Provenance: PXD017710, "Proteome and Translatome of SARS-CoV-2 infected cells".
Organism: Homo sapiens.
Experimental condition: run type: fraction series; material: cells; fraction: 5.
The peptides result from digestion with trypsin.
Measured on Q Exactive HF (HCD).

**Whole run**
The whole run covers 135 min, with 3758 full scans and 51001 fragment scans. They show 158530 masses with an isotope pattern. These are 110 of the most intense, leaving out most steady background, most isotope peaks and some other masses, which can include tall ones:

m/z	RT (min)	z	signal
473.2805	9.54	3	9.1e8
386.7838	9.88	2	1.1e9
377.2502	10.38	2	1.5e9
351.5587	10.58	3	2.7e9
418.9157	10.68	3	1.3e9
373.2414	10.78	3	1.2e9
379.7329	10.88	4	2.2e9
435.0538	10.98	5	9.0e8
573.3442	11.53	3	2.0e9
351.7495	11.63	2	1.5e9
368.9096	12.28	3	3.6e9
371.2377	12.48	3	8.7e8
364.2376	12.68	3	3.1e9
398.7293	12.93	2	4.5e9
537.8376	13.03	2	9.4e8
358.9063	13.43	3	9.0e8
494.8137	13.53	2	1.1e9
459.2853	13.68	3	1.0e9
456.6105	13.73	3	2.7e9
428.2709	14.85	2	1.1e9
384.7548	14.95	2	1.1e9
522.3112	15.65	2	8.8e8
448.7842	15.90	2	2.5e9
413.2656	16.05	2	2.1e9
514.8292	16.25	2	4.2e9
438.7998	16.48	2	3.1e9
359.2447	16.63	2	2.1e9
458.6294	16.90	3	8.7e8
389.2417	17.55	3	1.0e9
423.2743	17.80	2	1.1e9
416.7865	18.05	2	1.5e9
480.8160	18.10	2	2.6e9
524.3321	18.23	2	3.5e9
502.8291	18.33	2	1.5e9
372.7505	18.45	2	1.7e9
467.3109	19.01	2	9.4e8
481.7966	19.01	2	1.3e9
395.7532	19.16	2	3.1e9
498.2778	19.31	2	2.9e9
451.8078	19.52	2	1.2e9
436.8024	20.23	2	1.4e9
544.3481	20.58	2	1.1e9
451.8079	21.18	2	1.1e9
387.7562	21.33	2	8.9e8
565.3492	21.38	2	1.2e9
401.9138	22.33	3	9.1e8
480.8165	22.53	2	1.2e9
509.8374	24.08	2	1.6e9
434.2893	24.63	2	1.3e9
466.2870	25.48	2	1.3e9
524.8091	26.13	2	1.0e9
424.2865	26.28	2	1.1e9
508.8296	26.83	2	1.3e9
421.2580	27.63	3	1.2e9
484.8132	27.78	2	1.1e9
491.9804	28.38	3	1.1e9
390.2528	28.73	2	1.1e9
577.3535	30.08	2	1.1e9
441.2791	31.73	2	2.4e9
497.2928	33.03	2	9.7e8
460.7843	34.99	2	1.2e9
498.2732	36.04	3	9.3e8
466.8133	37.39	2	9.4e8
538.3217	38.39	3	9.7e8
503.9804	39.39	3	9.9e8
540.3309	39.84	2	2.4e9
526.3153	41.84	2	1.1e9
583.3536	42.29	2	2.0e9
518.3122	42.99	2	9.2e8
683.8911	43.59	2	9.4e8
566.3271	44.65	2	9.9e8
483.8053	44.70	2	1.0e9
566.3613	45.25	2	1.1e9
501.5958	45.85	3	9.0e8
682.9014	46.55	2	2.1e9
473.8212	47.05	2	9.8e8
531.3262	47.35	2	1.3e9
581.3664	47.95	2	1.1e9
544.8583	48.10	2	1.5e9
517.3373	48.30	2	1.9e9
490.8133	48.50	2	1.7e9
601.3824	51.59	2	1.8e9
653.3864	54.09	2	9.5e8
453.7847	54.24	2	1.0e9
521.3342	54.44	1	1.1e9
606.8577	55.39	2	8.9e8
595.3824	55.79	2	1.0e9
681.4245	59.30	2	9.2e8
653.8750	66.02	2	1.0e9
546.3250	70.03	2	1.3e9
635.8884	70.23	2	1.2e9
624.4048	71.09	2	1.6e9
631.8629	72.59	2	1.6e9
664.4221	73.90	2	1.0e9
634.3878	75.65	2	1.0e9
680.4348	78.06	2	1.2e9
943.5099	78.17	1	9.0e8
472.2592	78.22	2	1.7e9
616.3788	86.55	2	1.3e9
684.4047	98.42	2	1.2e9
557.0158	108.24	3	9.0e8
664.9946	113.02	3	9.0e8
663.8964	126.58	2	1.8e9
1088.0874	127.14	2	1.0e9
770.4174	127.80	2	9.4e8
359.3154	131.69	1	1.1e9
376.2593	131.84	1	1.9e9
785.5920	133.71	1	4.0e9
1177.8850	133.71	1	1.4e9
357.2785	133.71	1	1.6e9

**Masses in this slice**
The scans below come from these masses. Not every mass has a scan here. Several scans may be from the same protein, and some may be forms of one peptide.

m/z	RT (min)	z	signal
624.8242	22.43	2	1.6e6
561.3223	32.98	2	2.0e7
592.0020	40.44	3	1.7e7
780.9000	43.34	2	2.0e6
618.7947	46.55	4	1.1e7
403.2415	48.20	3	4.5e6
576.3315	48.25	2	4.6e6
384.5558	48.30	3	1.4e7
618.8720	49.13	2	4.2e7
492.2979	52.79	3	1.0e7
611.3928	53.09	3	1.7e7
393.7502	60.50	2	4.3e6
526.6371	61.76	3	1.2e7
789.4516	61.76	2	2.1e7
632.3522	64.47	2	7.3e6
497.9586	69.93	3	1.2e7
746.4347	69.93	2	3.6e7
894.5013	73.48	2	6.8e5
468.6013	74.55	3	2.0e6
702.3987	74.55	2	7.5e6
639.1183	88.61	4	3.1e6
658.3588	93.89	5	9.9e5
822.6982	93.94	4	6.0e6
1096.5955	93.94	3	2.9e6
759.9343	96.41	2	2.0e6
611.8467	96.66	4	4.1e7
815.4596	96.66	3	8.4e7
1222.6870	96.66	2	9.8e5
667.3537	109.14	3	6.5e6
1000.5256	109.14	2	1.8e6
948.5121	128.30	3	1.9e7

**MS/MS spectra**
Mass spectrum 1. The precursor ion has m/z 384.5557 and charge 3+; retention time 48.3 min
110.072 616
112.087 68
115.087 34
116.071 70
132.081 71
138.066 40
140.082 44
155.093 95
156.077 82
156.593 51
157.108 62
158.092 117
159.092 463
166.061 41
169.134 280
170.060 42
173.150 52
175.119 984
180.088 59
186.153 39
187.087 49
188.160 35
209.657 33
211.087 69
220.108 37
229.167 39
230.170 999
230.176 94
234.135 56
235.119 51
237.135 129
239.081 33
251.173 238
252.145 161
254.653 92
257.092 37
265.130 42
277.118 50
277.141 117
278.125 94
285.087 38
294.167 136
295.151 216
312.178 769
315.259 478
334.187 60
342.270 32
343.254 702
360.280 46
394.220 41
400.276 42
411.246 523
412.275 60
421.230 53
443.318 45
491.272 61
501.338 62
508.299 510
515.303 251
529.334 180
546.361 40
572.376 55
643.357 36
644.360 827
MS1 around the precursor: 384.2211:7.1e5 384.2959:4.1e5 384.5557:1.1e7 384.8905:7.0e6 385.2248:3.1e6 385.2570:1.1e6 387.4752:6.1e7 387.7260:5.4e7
Proposed sequence: (tmt)-IWDPVHR (99%)
Protein: Tripeptidyl-peptidase 2 (TPP2, P29144)
Fragment matches: 175.12 is y1, 312.18 is y2, 156.59 is y2++, 411.25 is y3, 508.30 is y4, 254.65 is y4++, 343.25 is b1, 529.33 is b2, 644.36 is b3, 157.11 is y1-H2O, 158.09 is y1-NH3, 294.17 is y2-H2O, 295.15 is y2-NH3, 394.22 is y3-NH3, 491.27 is y4-NH3, 315.26 is a1, 501.34 is a2, 237.14 is int. VH, 334.19 is int. PVH, 110.07 is immonium H, 112.09 is immonium R-NH3, 159.09 is immonium W, 230.17 is tag ion

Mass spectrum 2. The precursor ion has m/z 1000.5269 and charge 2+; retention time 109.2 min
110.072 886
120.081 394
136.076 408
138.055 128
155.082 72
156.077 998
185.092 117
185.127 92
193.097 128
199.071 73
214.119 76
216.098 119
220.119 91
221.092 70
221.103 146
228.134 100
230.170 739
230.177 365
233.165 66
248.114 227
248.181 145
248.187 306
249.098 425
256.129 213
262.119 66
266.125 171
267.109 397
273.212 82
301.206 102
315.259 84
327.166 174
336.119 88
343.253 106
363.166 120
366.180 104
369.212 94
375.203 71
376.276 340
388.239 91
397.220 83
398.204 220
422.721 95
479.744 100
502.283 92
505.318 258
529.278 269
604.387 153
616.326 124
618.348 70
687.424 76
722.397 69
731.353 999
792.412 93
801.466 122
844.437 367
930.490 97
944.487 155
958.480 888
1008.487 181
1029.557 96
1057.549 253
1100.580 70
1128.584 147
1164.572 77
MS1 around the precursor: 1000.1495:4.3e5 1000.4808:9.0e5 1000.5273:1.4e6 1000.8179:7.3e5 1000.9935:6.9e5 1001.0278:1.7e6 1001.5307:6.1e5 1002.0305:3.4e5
Proposed sequence: (tmt)-ASNNDLNVATNFLLQH (99%)
Protein: Ubiquitin-associated domain-containing protein 2 (UBAC2, Q8NBM4)
Fragment matches: 156.08 is y1, 397.22 is y3, 301.21 is b1, 388.24 is b2, 502.28 is b3, 616.33 is b4, 731.35 is b5, 844.44 is b6, 958.48 is b7, 1057.55 is b8, 1128.58 is b9, 266.13 is y2-H2O, 267.11 is y2-NH3, 273.21 is a1, 930.49 is a7, 1029.56 is a8, 214.12 is int. NV, 216.10 is int. TN, 228.13 is int. LN, 262.12 is int. NF, 363.17 is int. TNF, 375.20 is int. NFL, 110.07 is immonium H, 120.08 is immonium F, 230.17 is tag ion

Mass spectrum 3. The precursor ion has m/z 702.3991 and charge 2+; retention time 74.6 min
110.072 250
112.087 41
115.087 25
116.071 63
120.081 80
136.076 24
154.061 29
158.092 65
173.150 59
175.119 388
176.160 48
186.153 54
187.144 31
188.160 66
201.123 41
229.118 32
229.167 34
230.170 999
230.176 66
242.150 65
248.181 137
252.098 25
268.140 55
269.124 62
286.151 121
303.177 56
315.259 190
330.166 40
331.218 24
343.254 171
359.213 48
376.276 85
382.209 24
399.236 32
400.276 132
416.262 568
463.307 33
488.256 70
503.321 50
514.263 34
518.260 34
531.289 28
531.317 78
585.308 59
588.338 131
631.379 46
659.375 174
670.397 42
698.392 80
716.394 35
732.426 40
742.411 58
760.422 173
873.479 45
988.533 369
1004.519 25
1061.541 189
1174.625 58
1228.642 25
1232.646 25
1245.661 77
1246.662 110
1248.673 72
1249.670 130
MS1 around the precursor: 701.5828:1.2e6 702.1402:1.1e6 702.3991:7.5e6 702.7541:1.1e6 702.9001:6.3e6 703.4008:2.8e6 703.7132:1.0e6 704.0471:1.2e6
Proposed sequence: (tmt)-IGMGATLDIQR (99%)
Protein: Ubiquitin-associated domain-containing protein 2 (UBAC2, Q8NBM4)
Fragment matches: 175.12 is y1, 303.18 is y2, 416.26 is y3, 531.29 is y4, 873.48 is y8, 1004.52 is y9, 1061.54 is y10, 343.25 is b1, 400.28 is b2, 531.32 is b3, 588.34 is b4, 659.38 is b5, 760.42 is b6, 988.53 is b8, 158.09 is y1-NH3, 286.15 is y2-NH3, 399.24 is y3-NH3, 514.26 is y4-NH3, 742.41 is b6-H2O, 315.26 is a1, 503.32 is a3, 631.38 is a5, 732.43 is a6, 201.12 is int. LD-CO, 229.12 is int. LD, 242.15 is int. IQ, 330.17 is int. TLD, 112.09 is immonium R-NH3, 230.17 is tag ion

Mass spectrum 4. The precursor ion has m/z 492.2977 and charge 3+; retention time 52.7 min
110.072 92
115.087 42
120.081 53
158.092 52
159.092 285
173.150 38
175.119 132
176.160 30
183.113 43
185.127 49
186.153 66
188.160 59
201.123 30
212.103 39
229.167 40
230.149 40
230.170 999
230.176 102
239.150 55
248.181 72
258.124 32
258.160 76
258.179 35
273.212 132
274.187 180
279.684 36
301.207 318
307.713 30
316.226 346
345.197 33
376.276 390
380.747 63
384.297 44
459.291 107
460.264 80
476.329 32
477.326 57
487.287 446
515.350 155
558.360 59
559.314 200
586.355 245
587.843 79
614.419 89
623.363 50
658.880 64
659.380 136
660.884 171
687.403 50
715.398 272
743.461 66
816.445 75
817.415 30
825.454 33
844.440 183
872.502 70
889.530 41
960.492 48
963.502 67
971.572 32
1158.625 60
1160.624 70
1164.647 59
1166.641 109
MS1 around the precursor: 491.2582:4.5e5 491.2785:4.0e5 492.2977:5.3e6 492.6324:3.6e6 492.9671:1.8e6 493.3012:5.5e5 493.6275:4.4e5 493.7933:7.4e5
Proposed sequence: (tmt)-AWVEEVRK(tmt) (99%)
Protein: Nucleolar protein 10 (NOL10, Q9BSC4)
Fragment matches: 376.28 is y1, 316.23 is y3++, 380.75 is y4++, 889.53 is y5, 587.84 is y7++, 301.21 is b1, 487.29 is b2, 586.36 is b3, 715.40 is b4, 844.44 is b5, 515.35 is y2-NH3, 258.18 is y2-NH3++, 614.42 is y3-NH3, 307.71 is y3-NH3++, 743.46 is y4-NH3, 872.50 is y5-NH3, 971.57 is y6-NH3, 273.21 is a1, 459.29 is a2, 558.36 is a3, 687.40 is a4, 816.45 is a5, 159.09 is immonium W, 230.17 is tag ion

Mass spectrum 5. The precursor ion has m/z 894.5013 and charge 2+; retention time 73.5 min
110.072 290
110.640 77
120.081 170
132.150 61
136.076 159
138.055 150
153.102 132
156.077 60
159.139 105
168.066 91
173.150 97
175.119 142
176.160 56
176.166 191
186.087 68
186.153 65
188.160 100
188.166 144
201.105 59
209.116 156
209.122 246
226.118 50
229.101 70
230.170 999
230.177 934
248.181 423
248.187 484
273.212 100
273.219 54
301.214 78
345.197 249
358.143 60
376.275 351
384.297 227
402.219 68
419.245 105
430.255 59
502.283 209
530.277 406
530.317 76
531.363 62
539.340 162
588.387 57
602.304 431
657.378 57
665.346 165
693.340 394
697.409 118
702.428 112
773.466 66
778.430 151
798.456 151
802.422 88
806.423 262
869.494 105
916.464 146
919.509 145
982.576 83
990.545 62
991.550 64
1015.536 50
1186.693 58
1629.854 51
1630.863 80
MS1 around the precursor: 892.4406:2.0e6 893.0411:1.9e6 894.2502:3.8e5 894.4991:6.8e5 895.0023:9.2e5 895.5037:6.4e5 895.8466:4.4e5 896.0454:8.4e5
Proposed sequence: (tmt)-DGQYILATGTYK(tmt) (99%)
Protein: Nucleolar protein 10 (NOL10, Q9BSC4)
Fragment matches: 376.28 is y1, 539.34 is y2, 697.41 is y4, 798.46 is y5, 869.49 is y6, 982.58 is y7, 345.20 is b1, 402.22 is b2, 530.28 is b3, 693.34 is b4, 806.42 is b5, 919.51 is b6, 990.55 is b7, 502.28 is a3, 665.35 is a4, 778.43 is a5, 136.08 is immonium Y, 230.17 is tag ion, 991.55 is b7 isotope

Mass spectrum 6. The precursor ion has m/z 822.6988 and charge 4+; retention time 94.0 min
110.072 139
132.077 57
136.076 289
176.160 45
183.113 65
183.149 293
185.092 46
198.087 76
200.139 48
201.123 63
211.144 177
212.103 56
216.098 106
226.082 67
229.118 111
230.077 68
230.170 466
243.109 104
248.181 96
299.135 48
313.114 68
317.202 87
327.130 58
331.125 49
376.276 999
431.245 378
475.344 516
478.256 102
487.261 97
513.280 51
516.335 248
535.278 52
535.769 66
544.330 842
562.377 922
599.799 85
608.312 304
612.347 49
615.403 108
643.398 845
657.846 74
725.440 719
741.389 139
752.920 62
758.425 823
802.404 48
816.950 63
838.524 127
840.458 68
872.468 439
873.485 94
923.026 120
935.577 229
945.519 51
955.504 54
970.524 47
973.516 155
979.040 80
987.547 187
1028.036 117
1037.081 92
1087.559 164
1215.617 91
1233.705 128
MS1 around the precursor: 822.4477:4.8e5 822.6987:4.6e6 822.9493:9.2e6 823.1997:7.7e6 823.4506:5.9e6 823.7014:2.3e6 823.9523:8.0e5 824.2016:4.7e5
Proposed sequence: (tmt)-SNLVDNTNQVEVLQRDPNSPLYSVK(tmt) (99%)
Protein: ATP-dependent RNA helicase DDX19A (DDX19A, Q9NUU7) (or a close relative)
Fragment matches: 376.28 is y1, 475.34 is y2, 562.38 is y3, 725.44 is y4, 838.52 is y5, 935.58 is y6, 1233.71 is y9, 752.92 is y11++, 816.95 is y12++, 873.49 is y13++, 923.03 is y14++, 987.55 is y15++, 1037.08 is y16++, 317.20 is b1, 431.25 is b2, 544.33 is b3, 643.40 is b4, 758.43 is b5, 872.47 is b6, 973.52 is b7, 1087.56 is b8, 1215.62 is b9, 970.52 is b15++, 1028.04 is b16++, 979.04 is y15-NH3++, 955.50 is b7-H2O, 516.34 is a3, 615.40 is a4, 945.52 is a7, 183.15 is int. PL-CO, 185.09 is int. SP, 198.09 is int. NT-H2O, 201.12 is int. VE-CO, 211.14 is int. PL, 212.10 is int. PN, 216.10 is int. NT, 229.12 is int. VE, 230.08 is int. DN, 243.11 is int. NQ, 299.14 is int. PNS, 313.11 is int. DNT-H2O, 327.13 is int. DPN, 331.13 is int. DNT, 513.28 is int. LQRD, 136.08 is immonium Y, 230.17 is tag ion

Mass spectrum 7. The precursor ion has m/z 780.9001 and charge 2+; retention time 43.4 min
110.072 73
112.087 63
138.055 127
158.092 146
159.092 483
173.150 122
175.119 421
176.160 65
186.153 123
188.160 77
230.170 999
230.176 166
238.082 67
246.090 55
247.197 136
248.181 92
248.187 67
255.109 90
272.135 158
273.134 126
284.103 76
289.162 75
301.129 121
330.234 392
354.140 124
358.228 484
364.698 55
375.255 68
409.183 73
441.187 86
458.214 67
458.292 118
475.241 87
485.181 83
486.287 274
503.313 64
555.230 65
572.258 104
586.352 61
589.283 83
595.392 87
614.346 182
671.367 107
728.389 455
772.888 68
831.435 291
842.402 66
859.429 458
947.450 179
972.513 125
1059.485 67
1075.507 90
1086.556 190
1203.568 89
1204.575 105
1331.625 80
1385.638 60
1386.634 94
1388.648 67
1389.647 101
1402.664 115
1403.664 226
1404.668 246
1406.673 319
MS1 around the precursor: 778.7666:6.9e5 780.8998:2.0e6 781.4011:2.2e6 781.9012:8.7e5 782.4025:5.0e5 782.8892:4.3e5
Proposed sequence: (tmt)-QQQGGMINWNR (99%)
Protein: Ubiquitin-associated domain-containing protein 2 (UBAC2, Q8NBM4)
Fragment matches: 175.12 is y1, 289.16 is y2, 475.24 is y3, 589.28 is y4, 947.45 is y8, 1075.51 is y9, 1203.57 is y10, 358.23 is b1, 486.29 is b2, 614.35 is b3, 671.37 is b4, 728.39 is b5, 859.43 is b6, 972.51 is b7, 1086.56 is b8, 158.09 is y1-NH3, 272.14 is y2-NH3, 458.21 is y3-NH3, 572.26 is y4-NH3, 842.40 is b6-NH3, 330.23 is a1, 458.29 is a2, 586.35 is a3, 831.44 is a6, 246.09 is int. GGM, 273.13 is int. NW-CO, 301.13 is int. NW, 112.09 is immonium R-NH3, 159.09 is immonium W, 230.17 is tag ion, 1204.58 is y10 isotope

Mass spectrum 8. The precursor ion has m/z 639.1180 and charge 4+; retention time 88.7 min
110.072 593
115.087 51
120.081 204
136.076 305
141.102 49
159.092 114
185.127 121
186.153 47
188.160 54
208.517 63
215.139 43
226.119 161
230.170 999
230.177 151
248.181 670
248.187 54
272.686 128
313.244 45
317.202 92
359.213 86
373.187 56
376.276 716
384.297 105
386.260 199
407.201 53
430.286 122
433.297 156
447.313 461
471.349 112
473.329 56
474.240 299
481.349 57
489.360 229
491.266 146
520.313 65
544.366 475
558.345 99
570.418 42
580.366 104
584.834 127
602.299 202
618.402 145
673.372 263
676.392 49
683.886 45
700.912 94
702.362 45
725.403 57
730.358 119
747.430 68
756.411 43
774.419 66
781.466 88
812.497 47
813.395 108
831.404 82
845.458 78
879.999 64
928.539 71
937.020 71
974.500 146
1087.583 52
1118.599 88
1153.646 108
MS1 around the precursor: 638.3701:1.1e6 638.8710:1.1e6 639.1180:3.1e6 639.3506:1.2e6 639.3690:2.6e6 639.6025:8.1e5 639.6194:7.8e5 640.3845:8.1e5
Proposed sequence: (tmt)-EDQQTVLK(tmt)PQFYEIK(tmt) (99%)
Protein: Nucleolar protein 10 (NOL10, Q9BSC4)
Fragment matches: 376.28 is y1, 489.36 is y2, 618.40 is y3, 781.47 is y4, 928.54 is y5, 1153.65 is y7, 812.50 is y9++, 359.21 is b1, 474.24 is b2, 602.30 is b3, 730.36 is b4, 831.40 is b5, 700.91 is b8++, 471.35 is y2-H2O, 813.40 is b5-H2O, 702.36 is a4, 373.19 is int. PQF, 570.42 is int. VLK(tmt), 120.08 is immonium F, 136.08 is immonium Y, 230.17 is tag ion

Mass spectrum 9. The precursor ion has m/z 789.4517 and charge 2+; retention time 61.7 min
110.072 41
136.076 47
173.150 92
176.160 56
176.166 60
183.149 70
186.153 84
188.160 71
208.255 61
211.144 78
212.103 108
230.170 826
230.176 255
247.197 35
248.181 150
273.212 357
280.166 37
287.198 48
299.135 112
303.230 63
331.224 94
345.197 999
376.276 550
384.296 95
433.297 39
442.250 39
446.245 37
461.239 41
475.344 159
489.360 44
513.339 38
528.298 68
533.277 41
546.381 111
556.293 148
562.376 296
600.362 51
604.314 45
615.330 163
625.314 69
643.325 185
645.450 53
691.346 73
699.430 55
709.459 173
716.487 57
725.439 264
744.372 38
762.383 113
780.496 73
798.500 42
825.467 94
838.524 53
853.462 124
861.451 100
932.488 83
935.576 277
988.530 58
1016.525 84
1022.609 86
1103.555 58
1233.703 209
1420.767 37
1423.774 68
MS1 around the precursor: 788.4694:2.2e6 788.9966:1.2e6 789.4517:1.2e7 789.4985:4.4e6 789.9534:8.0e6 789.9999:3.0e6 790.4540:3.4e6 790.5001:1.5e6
Relative to scan 6, this peptide measures about 1709.88 Da lighter. Recurring here: scan 6's y1, y2, y3, y4, y5, y6 and y9.
Proposed sequence: (tmt)-DPNSPLYSVK(tmt) (99%)
Protein: ATP-dependent RNA helicase DDX19A (DDX19A, Q9NUU7) (or a close relative)
Fragment matches: 376.28 is y1, 475.34 is y2, 562.38 is y3, 725.44 is y4, 838.52 is y5, 935.58 is y6, 1022.61 is y7, 1233.70 is y9, 345.20 is b1, 442.25 is b2, 556.29 is b3, 643.33 is b4, 853.46 is b6, 1016.53 is b7, 1103.56 is b8, 625.31 is b4-H2O, 528.30 is a3, 615.33 is a4, 825.47 is a6, 988.53 is a7, 183.15 is int. PL-CO, 211.14 is int. PL, 212.10 is int. PN, 299.14 is int. PNS, 461.24 is int. SPLY, 136.08 is immonium Y, 230.17 is tag ion

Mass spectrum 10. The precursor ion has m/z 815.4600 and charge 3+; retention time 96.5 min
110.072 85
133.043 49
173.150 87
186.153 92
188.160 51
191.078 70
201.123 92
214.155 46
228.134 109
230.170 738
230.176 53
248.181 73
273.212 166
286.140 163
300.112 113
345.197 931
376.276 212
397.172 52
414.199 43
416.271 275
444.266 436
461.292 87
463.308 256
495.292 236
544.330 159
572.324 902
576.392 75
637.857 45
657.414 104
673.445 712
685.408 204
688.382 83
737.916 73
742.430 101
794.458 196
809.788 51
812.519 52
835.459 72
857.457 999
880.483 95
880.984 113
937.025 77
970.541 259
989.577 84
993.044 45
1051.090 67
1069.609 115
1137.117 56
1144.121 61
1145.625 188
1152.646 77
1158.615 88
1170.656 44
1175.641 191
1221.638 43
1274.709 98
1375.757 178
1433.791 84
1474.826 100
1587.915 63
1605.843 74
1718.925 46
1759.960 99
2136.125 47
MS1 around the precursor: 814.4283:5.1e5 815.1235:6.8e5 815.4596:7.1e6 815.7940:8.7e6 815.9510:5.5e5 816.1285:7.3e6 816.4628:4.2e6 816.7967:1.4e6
Proposed sequence: (tmt)-DVQIGDIVTVGEC(cam)RPLSK(tmt) (99%)
Protein: Small ribosomal subunit protein uS17 (RPS11, P62280)
Fragment matches: 376.28 is y1, 463.31 is y2, 576.39 is y3, 673.45 is y4, 989.58 is y6, 495.29 is y6++, 1175.64 is y8, 1274.71 is y9, 637.86 is y9++, 1375.76 is y10, 688.38 is y10++, 1474.83 is y11, 737.92 is y11++, 1587.92 is y12, 794.46 is y12++, 1759.96 is y14, 880.48 is y14++, 937.03 is y15++, 345.20 is b1, 444.27 is b2, 572.32 is b3, 685.41 is b4, 742.43 is b5, 857.46 is b6, 970.54 is b7, 1069.61 is b8, 1170.66 is b9, 812.52 is y5-NH3, 1158.62 is y8-NH3, 1152.65 is b9-H2O, 416.27 is a2, 544.33 is a3, 657.41 is a4, 809.79 is prec-NH3+++, 201.12 is int. VT, 228.13 is int. VQ, 286.14 is int. IGD, 414.20 is int. QIGD, 133.04 is immonium C(cam), 230.17 is tag ion, 880.98 is y14++ isotope

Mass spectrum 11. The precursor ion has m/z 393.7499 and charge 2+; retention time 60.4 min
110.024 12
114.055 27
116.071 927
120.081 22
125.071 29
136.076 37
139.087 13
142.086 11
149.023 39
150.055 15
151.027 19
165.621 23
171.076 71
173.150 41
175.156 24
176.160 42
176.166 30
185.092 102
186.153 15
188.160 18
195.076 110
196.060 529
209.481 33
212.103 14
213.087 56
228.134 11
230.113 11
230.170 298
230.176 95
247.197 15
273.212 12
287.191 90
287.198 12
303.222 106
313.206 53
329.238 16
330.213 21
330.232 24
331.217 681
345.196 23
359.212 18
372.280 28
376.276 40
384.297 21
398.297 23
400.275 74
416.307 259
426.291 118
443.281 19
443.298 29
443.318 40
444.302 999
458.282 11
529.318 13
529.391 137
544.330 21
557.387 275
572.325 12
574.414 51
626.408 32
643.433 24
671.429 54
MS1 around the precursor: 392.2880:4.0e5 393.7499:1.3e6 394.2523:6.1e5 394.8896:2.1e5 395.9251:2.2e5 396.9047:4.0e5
Proposed sequence: none found

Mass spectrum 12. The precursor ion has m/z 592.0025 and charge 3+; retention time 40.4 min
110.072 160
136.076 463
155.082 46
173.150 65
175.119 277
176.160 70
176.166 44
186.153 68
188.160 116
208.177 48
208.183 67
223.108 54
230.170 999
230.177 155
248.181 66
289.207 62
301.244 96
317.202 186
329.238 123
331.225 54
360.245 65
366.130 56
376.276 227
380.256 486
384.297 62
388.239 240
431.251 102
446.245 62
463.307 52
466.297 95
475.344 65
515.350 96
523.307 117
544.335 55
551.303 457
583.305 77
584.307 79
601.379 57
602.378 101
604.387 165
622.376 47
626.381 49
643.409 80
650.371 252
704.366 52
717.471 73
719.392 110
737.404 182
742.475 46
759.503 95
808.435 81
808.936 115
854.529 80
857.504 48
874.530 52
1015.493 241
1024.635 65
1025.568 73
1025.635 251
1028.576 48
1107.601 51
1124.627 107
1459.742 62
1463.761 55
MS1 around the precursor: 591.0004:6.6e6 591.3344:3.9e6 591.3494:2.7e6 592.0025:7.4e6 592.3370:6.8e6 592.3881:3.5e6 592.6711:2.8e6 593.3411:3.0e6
Proposed sequence: (tmt)-SAYVSYDVQK(tmt)R (99%)
Protein: Transmembrane protein 106B (TMEM106B, Q9NUM4)
Fragment matches: 175.12 is y1, 759.50 is y4, 380.26 is y4++, 874.53 is y5, 1124.63 is y7, 317.20 is b1, 388.24 is b2, 551.30 is b3, 650.37 is b4, 737.40 is b5, 1015.49 is b7, 515.35 is y2-NH3, 643.41 is y3-NH3, 742.48 is y4-NH3, 857.50 is y5-NH3, 1107.60 is y7-NH3, 719.39 is b5-H2O, 289.21 is a1, 360.25 is a2, 523.31 is a3, 622.38 is a4, 366.13 is int. SYD, 136.08 is immonium Y, 230.17 is tag ion

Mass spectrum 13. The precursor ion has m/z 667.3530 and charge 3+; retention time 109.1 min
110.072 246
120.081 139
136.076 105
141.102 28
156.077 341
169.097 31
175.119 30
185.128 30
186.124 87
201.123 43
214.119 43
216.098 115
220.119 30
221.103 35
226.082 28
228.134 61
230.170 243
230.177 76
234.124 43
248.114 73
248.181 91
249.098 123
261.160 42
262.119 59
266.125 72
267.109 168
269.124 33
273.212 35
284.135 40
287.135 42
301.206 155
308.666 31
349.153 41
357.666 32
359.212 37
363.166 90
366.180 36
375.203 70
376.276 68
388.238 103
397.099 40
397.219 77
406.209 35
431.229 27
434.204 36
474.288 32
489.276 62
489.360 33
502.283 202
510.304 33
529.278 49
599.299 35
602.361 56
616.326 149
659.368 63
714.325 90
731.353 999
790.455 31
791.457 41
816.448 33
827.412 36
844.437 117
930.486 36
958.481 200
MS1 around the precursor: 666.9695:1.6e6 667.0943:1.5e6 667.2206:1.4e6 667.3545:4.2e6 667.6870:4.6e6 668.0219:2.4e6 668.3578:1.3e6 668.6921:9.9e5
The same neutral mass as scan 2, in a different charge state and at about the same time. Recurring here: scan 2's b2, b3, b4, b5, b6, b7, y1 and y3.
Proposed sequence: (tmt)-ASNNDLNVATNFLLQH (99%)
Protein: Ubiquitin-associated domain-containing protein 2 (UBAC2, Q8NBM4)
Fragment matches: 156.08 is y1, 284.14 is y2, 397.22 is y3, 510.30 is y4, 301.21 is b1, 388.24 is b2, 502.28 is b3, 616.33 is b4, 731.35 is b5, 844.44 is b6, 958.48 is b7, 266.13 is y2-H2O, 267.11 is y2-NH3, 599.30 is b4-NH3, 714.33 is b5-NH3, 827.41 is b6-NH3, 273.21 is a1, 474.29 is a3, 930.49 is a7, 186.12 is int. NV-CO, 214.12 is int. NV, 216.10 is int. TN, 228.13 is int. LN, 234.12 is int. NF-CO, 261.16 is int. FL, 262.12 is int. NF, 269.12 is int. ATN-H2O, 287.14 is int. ATN, 363.17 is int. TNF, 375.20 is int. NFL, 434.20 is int. ATNF, 110.07 is immonium H, 120.08 is immonium F, 230.17 is tag ion

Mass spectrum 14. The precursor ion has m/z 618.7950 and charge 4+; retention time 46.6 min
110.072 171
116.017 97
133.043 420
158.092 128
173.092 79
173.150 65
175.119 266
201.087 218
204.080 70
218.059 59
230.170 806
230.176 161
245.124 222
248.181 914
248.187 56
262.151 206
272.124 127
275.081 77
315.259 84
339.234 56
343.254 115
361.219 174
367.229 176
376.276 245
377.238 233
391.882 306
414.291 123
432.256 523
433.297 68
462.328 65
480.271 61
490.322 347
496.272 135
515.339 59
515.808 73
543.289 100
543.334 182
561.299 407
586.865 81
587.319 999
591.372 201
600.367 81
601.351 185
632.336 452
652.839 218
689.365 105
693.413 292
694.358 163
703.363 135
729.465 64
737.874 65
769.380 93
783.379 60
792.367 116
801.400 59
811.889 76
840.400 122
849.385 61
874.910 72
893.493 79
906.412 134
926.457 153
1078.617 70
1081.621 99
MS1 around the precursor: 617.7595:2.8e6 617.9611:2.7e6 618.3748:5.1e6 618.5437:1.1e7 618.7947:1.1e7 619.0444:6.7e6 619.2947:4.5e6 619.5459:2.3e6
Proposed sequence: unidentified

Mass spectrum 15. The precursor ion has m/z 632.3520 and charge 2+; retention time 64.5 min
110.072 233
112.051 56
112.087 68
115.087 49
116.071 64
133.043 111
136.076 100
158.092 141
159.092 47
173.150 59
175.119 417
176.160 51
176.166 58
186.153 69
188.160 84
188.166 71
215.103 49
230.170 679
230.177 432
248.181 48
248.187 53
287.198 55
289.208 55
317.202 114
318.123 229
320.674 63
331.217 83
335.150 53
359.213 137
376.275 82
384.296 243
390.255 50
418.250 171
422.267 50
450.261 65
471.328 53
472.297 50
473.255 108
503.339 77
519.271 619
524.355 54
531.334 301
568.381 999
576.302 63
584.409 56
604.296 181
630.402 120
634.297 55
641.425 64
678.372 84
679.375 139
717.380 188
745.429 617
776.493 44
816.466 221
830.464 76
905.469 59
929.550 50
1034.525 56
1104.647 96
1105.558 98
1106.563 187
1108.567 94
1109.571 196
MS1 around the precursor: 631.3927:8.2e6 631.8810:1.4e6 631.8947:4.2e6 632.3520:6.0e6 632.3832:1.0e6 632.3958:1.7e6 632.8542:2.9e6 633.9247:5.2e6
Proposed sequence: (tmt)-STLVDALC(cam)R (99%)
Protein: Tripeptidyl-peptidase 2 (TPP2, P29144)
Fragment matches: 175.12 is y1, 335.15 is y2, 519.27 is y4, 634.30 is y5, 317.20 is b1, 418.25 is b2, 531.33 is b3, 630.40 is b4, 745.43 is b5, 816.47 is b6, 929.55 is b7, 158.09 is y1-NH3, 318.12 is y2-NH3, 289.21 is a1, 390.26 is a2, 503.34 is a3, 112.09 is immonium R-NH3, 133.04 is immonium C(cam), 230.17 is tag ion
Probable co-eluting peptide: (tmt)-ENMILQMR [z=2] - 473.26 is b2, 604.30 is b3, 717.38 is b4, 830.46 is b5, 905.47 is y7

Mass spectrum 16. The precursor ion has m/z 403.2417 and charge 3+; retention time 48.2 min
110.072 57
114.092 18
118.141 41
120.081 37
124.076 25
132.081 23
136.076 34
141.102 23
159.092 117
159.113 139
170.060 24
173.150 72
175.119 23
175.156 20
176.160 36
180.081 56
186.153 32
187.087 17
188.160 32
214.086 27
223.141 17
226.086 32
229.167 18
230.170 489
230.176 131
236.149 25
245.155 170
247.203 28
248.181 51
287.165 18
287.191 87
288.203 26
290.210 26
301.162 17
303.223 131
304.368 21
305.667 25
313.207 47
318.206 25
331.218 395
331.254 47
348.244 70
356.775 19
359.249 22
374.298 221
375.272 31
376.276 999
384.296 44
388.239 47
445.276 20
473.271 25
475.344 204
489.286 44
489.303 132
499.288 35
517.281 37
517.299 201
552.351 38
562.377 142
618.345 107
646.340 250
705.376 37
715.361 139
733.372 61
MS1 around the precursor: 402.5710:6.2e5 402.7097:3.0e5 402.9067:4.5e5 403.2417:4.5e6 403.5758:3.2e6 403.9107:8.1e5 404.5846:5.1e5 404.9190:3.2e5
Proposed sequence: (tmt)-MLDGSVK(tmt) (75%)
Protein: Talin-2 (TLN2, Q9Y4G6), if the peptide is right
Fragment matches: 376.28 is y1, 475.34 is y2, 562.38 is y3, 646.34 is b4, 733.37 is b5, 359.25 is y1-NH3, 715.36 is b5-H2O, 618.35 is a4, 705.38 is a5, 230.17 is tag ion

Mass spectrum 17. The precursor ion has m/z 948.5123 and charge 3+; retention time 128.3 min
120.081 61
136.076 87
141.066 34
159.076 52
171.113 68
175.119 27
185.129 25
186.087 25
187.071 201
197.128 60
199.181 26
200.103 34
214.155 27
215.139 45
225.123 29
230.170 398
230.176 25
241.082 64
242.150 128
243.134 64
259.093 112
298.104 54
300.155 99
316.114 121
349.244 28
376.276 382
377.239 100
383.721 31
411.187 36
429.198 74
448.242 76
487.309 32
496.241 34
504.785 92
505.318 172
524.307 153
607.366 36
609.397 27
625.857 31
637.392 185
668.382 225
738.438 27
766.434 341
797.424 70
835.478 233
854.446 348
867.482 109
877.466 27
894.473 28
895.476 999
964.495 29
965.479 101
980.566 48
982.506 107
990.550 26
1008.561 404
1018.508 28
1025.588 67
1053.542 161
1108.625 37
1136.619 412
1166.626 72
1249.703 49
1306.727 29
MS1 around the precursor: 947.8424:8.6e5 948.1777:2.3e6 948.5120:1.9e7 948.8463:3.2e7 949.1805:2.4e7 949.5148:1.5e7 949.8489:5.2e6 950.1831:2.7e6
Proposed sequence: (tmt)-FFLEEIQLGEELLAQGEYEK(tmt) (99%)
Protein: Mitochondrial import receptor subunit TOM20 homolog (TOMM20, Q15388)
Fragment matches: 376.28 is y1, 505.32 is y2, 668.38 is y3, 797.42 is y4, 854.45 is y5, 982.51 is y6, 1053.54 is y7, 1166.63 is y8, 377.24 is b1, 524.31 is b2, 637.39 is b3, 766.43 is b4, 895.48 is b5, 1008.56 is b6, 1136.62 is b7, 1249.70 is b8, 1306.73 is b9, 487.31 is y2-H2O, 964.50 is y6-H2O, 965.48 is y6-NH3, 877.47 is b5-H2O, 990.55 is b6-H2O, 349.24 is a1, 609.40 is a3, 738.44 is a4, 867.48 is a5, 980.57 is a6, 1108.63 is a7, 159.08 is int. GE-CO, 171.11 is int. LG, 185.13 is int. LA, 186.09 is int. QG, 187.07 is int. GE, 200.10 is int. AQ, 214.16 is int. IQ-CO, 215.14 is int. LE-CO, 225.12 is int. LE-H2O, 241.08 is int. EE-H2O, 242.15 is int. IQ, 243.13 is int. LE, 259.09 is int. EE, 298.10 is int. GEE-H2O, 300.16 is int. LGE, 316.11 is int. GEE, 429.20 is int. LGEE, 120.08 is immonium F, 136.08 is immonium Y, 230.17 is tag ion

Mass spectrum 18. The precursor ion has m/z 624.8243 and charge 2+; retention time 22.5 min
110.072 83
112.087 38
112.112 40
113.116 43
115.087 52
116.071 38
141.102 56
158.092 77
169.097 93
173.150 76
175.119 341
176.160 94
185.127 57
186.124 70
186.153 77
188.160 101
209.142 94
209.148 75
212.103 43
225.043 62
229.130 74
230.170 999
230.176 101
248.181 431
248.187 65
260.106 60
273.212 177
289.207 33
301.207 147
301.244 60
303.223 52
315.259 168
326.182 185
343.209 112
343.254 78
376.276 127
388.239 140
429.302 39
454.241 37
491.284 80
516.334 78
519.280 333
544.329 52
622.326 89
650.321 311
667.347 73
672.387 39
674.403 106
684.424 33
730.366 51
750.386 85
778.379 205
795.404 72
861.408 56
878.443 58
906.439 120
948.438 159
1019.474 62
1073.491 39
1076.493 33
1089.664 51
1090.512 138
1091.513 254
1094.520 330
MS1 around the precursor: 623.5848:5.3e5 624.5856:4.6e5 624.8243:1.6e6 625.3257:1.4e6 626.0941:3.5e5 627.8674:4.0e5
Proposed sequence: (tmt)-ASMMQQPAR (99%)
Protein: Peroxisome assembly protein 12 (PEX12, O00623)
Fragment matches: 175.12 is y1, 343.21 is y3, 730.37 is y6, 861.41 is y7, 948.44 is y8, 301.21 is b1, 388.24 is b2, 519.28 is b3, 650.32 is b4, 778.38 is b5, 906.44 is b6, 158.09 is y1-NH3, 229.13 is y2-NH3, 326.18 is y3-NH3, 454.24 is y4-NH3, 273.21 is a1, 491.28 is a3, 622.33 is a4, 750.39 is a5, 878.44 is a6, 112.09 is immonium R-NH3, 230.17 is tag ion

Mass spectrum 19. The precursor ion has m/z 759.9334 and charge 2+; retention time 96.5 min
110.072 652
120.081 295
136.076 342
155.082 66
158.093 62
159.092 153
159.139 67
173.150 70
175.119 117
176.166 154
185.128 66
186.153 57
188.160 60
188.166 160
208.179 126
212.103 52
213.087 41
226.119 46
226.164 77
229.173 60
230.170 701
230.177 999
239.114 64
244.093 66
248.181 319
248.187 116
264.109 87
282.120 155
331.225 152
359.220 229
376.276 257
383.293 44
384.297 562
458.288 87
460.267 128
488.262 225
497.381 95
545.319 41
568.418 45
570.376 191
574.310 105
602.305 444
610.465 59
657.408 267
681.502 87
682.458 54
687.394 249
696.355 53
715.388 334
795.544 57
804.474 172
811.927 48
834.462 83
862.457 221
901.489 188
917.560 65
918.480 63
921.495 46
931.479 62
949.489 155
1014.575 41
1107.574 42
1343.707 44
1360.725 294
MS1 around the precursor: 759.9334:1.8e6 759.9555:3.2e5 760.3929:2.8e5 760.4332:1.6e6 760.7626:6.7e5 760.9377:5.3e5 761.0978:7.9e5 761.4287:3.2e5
Proposed sequence: unknown

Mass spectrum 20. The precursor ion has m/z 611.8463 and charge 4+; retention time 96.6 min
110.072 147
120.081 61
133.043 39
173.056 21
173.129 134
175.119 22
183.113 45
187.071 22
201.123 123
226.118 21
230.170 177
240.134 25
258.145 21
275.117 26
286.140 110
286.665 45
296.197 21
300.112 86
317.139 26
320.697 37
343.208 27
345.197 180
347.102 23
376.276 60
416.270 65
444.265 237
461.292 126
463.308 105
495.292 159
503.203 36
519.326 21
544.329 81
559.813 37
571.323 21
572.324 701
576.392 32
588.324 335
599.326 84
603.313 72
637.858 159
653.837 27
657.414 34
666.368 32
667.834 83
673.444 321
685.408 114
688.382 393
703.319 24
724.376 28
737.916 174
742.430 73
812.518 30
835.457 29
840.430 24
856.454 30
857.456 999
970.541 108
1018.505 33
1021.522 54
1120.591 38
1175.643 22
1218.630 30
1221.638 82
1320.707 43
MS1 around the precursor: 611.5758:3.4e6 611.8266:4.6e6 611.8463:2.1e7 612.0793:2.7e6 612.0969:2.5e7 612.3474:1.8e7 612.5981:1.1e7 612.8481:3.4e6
The same neutral mass as scan 10, at another charge and at about the same time. The peaks in common include scan 10's y2, y3, y4, y6++, y8, y9++, y10++ and y11++.
Proposed sequence: (tmt)-DVQIGDIVTVGEC(cam)RPLSK(tmt) (99%)
Protein: Small ribosomal subunit protein uS17 (RPS11, P62280)
Fragment matches: 376.28 is y1, 463.31 is y2, 576.39 is y3, 673.44 is y4, 495.29 is y6++, 559.81 is y7++, 1175.64 is y8, 588.32 is y8++, 637.86 is y9++, 688.38 is y10++, 737.92 is y11++, 345.20 is b1, 444.27 is b2, 572.32 is b3, 685.41 is b4, 742.43 is b5, 857.46 is b6, 970.54 is b7, 812.52 is y5-NH3, 840.43 is b6-NH3, 416.27 is a2, 544.33 is a3, 657.41 is a4, 173.06 is int. GD, 173.13 is int. VT-CO, 183.11 is int. VT-H2O, 187.07 is int. GE, 201.12 is int. VT, 240.13 is int. TVG-H2O, 258.15 is int. TVG, 286.14 is int. IGD, 317.14 is int. C(cam)R, 347.10 is int. GEC(cam), 503.20 is int. GEC(cam)R, 133.04 is immonium C(cam), 230.17 is tag ion

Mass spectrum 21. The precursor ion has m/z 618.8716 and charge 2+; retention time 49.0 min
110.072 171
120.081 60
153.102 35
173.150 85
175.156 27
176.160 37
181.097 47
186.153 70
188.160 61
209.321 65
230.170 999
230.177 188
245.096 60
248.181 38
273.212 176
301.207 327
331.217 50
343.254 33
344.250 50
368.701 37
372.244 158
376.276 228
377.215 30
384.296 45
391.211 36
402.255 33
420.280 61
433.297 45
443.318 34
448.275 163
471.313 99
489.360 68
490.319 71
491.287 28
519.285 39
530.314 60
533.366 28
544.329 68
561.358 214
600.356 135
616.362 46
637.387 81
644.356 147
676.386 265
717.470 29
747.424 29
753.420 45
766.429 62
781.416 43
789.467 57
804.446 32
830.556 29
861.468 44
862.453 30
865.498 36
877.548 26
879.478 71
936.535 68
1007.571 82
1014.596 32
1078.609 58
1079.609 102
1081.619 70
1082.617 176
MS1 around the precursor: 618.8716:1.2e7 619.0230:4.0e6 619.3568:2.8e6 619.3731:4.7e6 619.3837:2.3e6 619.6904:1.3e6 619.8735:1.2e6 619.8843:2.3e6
Proposed sequence: (tmt)-AAVEFNK(tmt) (85%)
Fragment matches: 376.28 is y1, 490.32 is y2, 637.39 is y3, 766.43 is y4, 865.50 is y5, 936.54 is y6, 301.21 is b1, 372.24 is b2, 471.31 is b3, 600.36 is b4, 747.42 is b5, 861.47 is b6, 273.21 is a1, 344.25 is a2, 443.32 is a3, 120.08 is immonium F, 230.17 is tag ion

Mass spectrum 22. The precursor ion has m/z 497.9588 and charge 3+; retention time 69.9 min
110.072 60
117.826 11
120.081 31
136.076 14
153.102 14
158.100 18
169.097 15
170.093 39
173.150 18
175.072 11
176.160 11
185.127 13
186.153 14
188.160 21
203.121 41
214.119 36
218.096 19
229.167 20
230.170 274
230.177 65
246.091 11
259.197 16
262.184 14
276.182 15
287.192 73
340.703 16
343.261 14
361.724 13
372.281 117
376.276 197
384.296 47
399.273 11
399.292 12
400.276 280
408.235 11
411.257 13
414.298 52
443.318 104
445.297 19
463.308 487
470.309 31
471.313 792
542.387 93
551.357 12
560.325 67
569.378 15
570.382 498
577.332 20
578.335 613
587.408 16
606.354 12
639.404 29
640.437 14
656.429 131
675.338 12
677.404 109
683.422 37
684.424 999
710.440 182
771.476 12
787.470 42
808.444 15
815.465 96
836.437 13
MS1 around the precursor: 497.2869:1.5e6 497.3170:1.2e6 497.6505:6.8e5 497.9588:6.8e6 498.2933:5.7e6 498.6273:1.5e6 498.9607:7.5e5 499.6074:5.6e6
Proposed sequence: (tmt)-GLAVNMVDSK(tmt) (99%)
Protein: ATP-dependent RNA helicase DDX19A (DDX19A, Q9NUU7) (or a close relative)
Fragment matches: 376.28 is y1, 463.31 is y2, 578.34 is y3, 677.40 is y4, 808.44 is y5, 287.19 is b1, 400.28 is b2, 471.31 is b3, 570.38 is b4, 684.42 is b5, 815.47 is b6, 445.30 is y2-H2O, 560.33 is y3-H2O, 259.20 is a1, 372.28 is a2, 443.32 is a3, 542.39 is a4, 656.43 is a5, 787.47 is a6, 185.13 is int. LA, 214.12 is int. VN, 218.10 is int. NM-CO, 246.09 is int. NM, 230.17 is tag ion

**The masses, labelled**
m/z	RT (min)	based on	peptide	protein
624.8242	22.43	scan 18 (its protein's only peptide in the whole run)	(tmt)-ASMMQQPAR	PEX12 (rests on one peptide)
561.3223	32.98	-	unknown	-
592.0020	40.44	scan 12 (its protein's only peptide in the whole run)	(tmt)-SAYVSYDVQK(tmt)R	TMEM106B (rests on one peptide)
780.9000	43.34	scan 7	(tmt)-QQQGGMINWNR	UBAC2
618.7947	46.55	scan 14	unknown	-
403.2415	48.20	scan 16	(tmt)-MLDGSVK(tmt) (uncertain)	TLN2, if the peptide is right
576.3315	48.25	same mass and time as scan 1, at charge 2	(tmt)-IWDPVHR	TPP2
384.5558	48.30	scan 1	(tmt)-IWDPVHR	TPP2
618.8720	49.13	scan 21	(tmt)-AAVEFNK(tmt)	-
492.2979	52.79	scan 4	(tmt)-AWVEEVRK(tmt)	NOL10
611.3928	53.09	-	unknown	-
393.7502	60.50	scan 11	unknown	-
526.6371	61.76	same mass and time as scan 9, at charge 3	(tmt)-DPNSPLYSVK(tmt)	DDX19A (or a close relative)
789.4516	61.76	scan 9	(tmt)-DPNSPLYSVK(tmt)	DDX19A (or a close relative)
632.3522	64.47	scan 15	(tmt)-STLVDALC(cam)R	TPP2
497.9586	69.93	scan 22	(tmt)-GLAVNMVDSK(tmt)	DDX19A (or a close relative)
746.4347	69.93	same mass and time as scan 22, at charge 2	(tmt)-GLAVNMVDSK(tmt)	DDX19A (or a close relative)
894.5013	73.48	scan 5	(tmt)-DGQYILATGTYK(tmt)	NOL10
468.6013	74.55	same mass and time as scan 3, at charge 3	(tmt)-IGMGATLDIQR	UBAC2
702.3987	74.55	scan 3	(tmt)-IGMGATLDIQR	UBAC2
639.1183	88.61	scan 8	(tmt)-EDQQTVLK(tmt)PQFYEIK(tmt)	NOL10
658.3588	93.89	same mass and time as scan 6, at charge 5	(tmt)-SNLVDNTNQVEVLQRDPNSPLYSVK(tmt)	DDX19A (or a close relative)
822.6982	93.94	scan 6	(tmt)-SNLVDNTNQVEVLQRDPNSPLYSVK(tmt)	DDX19A (or a close relative)
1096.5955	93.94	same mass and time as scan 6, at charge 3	(tmt)-SNLVDNTNQVEVLQRDPNSPLYSVK(tmt)	DDX19A (or a close relative)
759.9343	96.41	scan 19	unknown	-
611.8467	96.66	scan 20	(tmt)-DVQIGDIVTVGEC(cam)RPLSK(tmt)	RPS11
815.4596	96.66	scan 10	(tmt)-DVQIGDIVTVGEC(cam)RPLSK(tmt)	RPS11
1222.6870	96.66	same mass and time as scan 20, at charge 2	(tmt)-DVQIGDIVTVGEC(cam)RPLSK(tmt)	RPS11
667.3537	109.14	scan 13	(tmt)-ASNNDLNVATNFLLQH	UBAC2
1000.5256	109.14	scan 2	(tmt)-ASNNDLNVATNFLLQH	UBAC2
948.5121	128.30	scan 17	(tmt)-FFLEEIQLGEELLAQGEYEK(tmt)	TOMM20

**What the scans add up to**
- Scans 1 and 15: 2 peptides of Tripeptidyl-peptidase 2 (TPP2, P29144). These scans cover residues 137-143 and 1118-1126 of its 1249 residues.
- Scans 2, 3, 7 and 13: 3 peptides of Ubiquitin-associated domain-containing protein 2 (UBAC2, Q8NBM4). These scans cover residues 233-243, 267-277 and 329-344 of its 344 residues.
- Scans 4, 5 and 8: 3 peptides of Nucleolar protein 10 (NOL10, Q9BSC4). These scans cover residues 63-74, 556-563 and 582-596 of its 688 residues.
- Scans 6, 9 and 22: 3 peptides of ATP-dependent RNA helicase DDX19A (DDX19A, Q9NUU7). These scans cover residues 67-91 and 436-445 of its 478 residues. Each could also come from a close relative.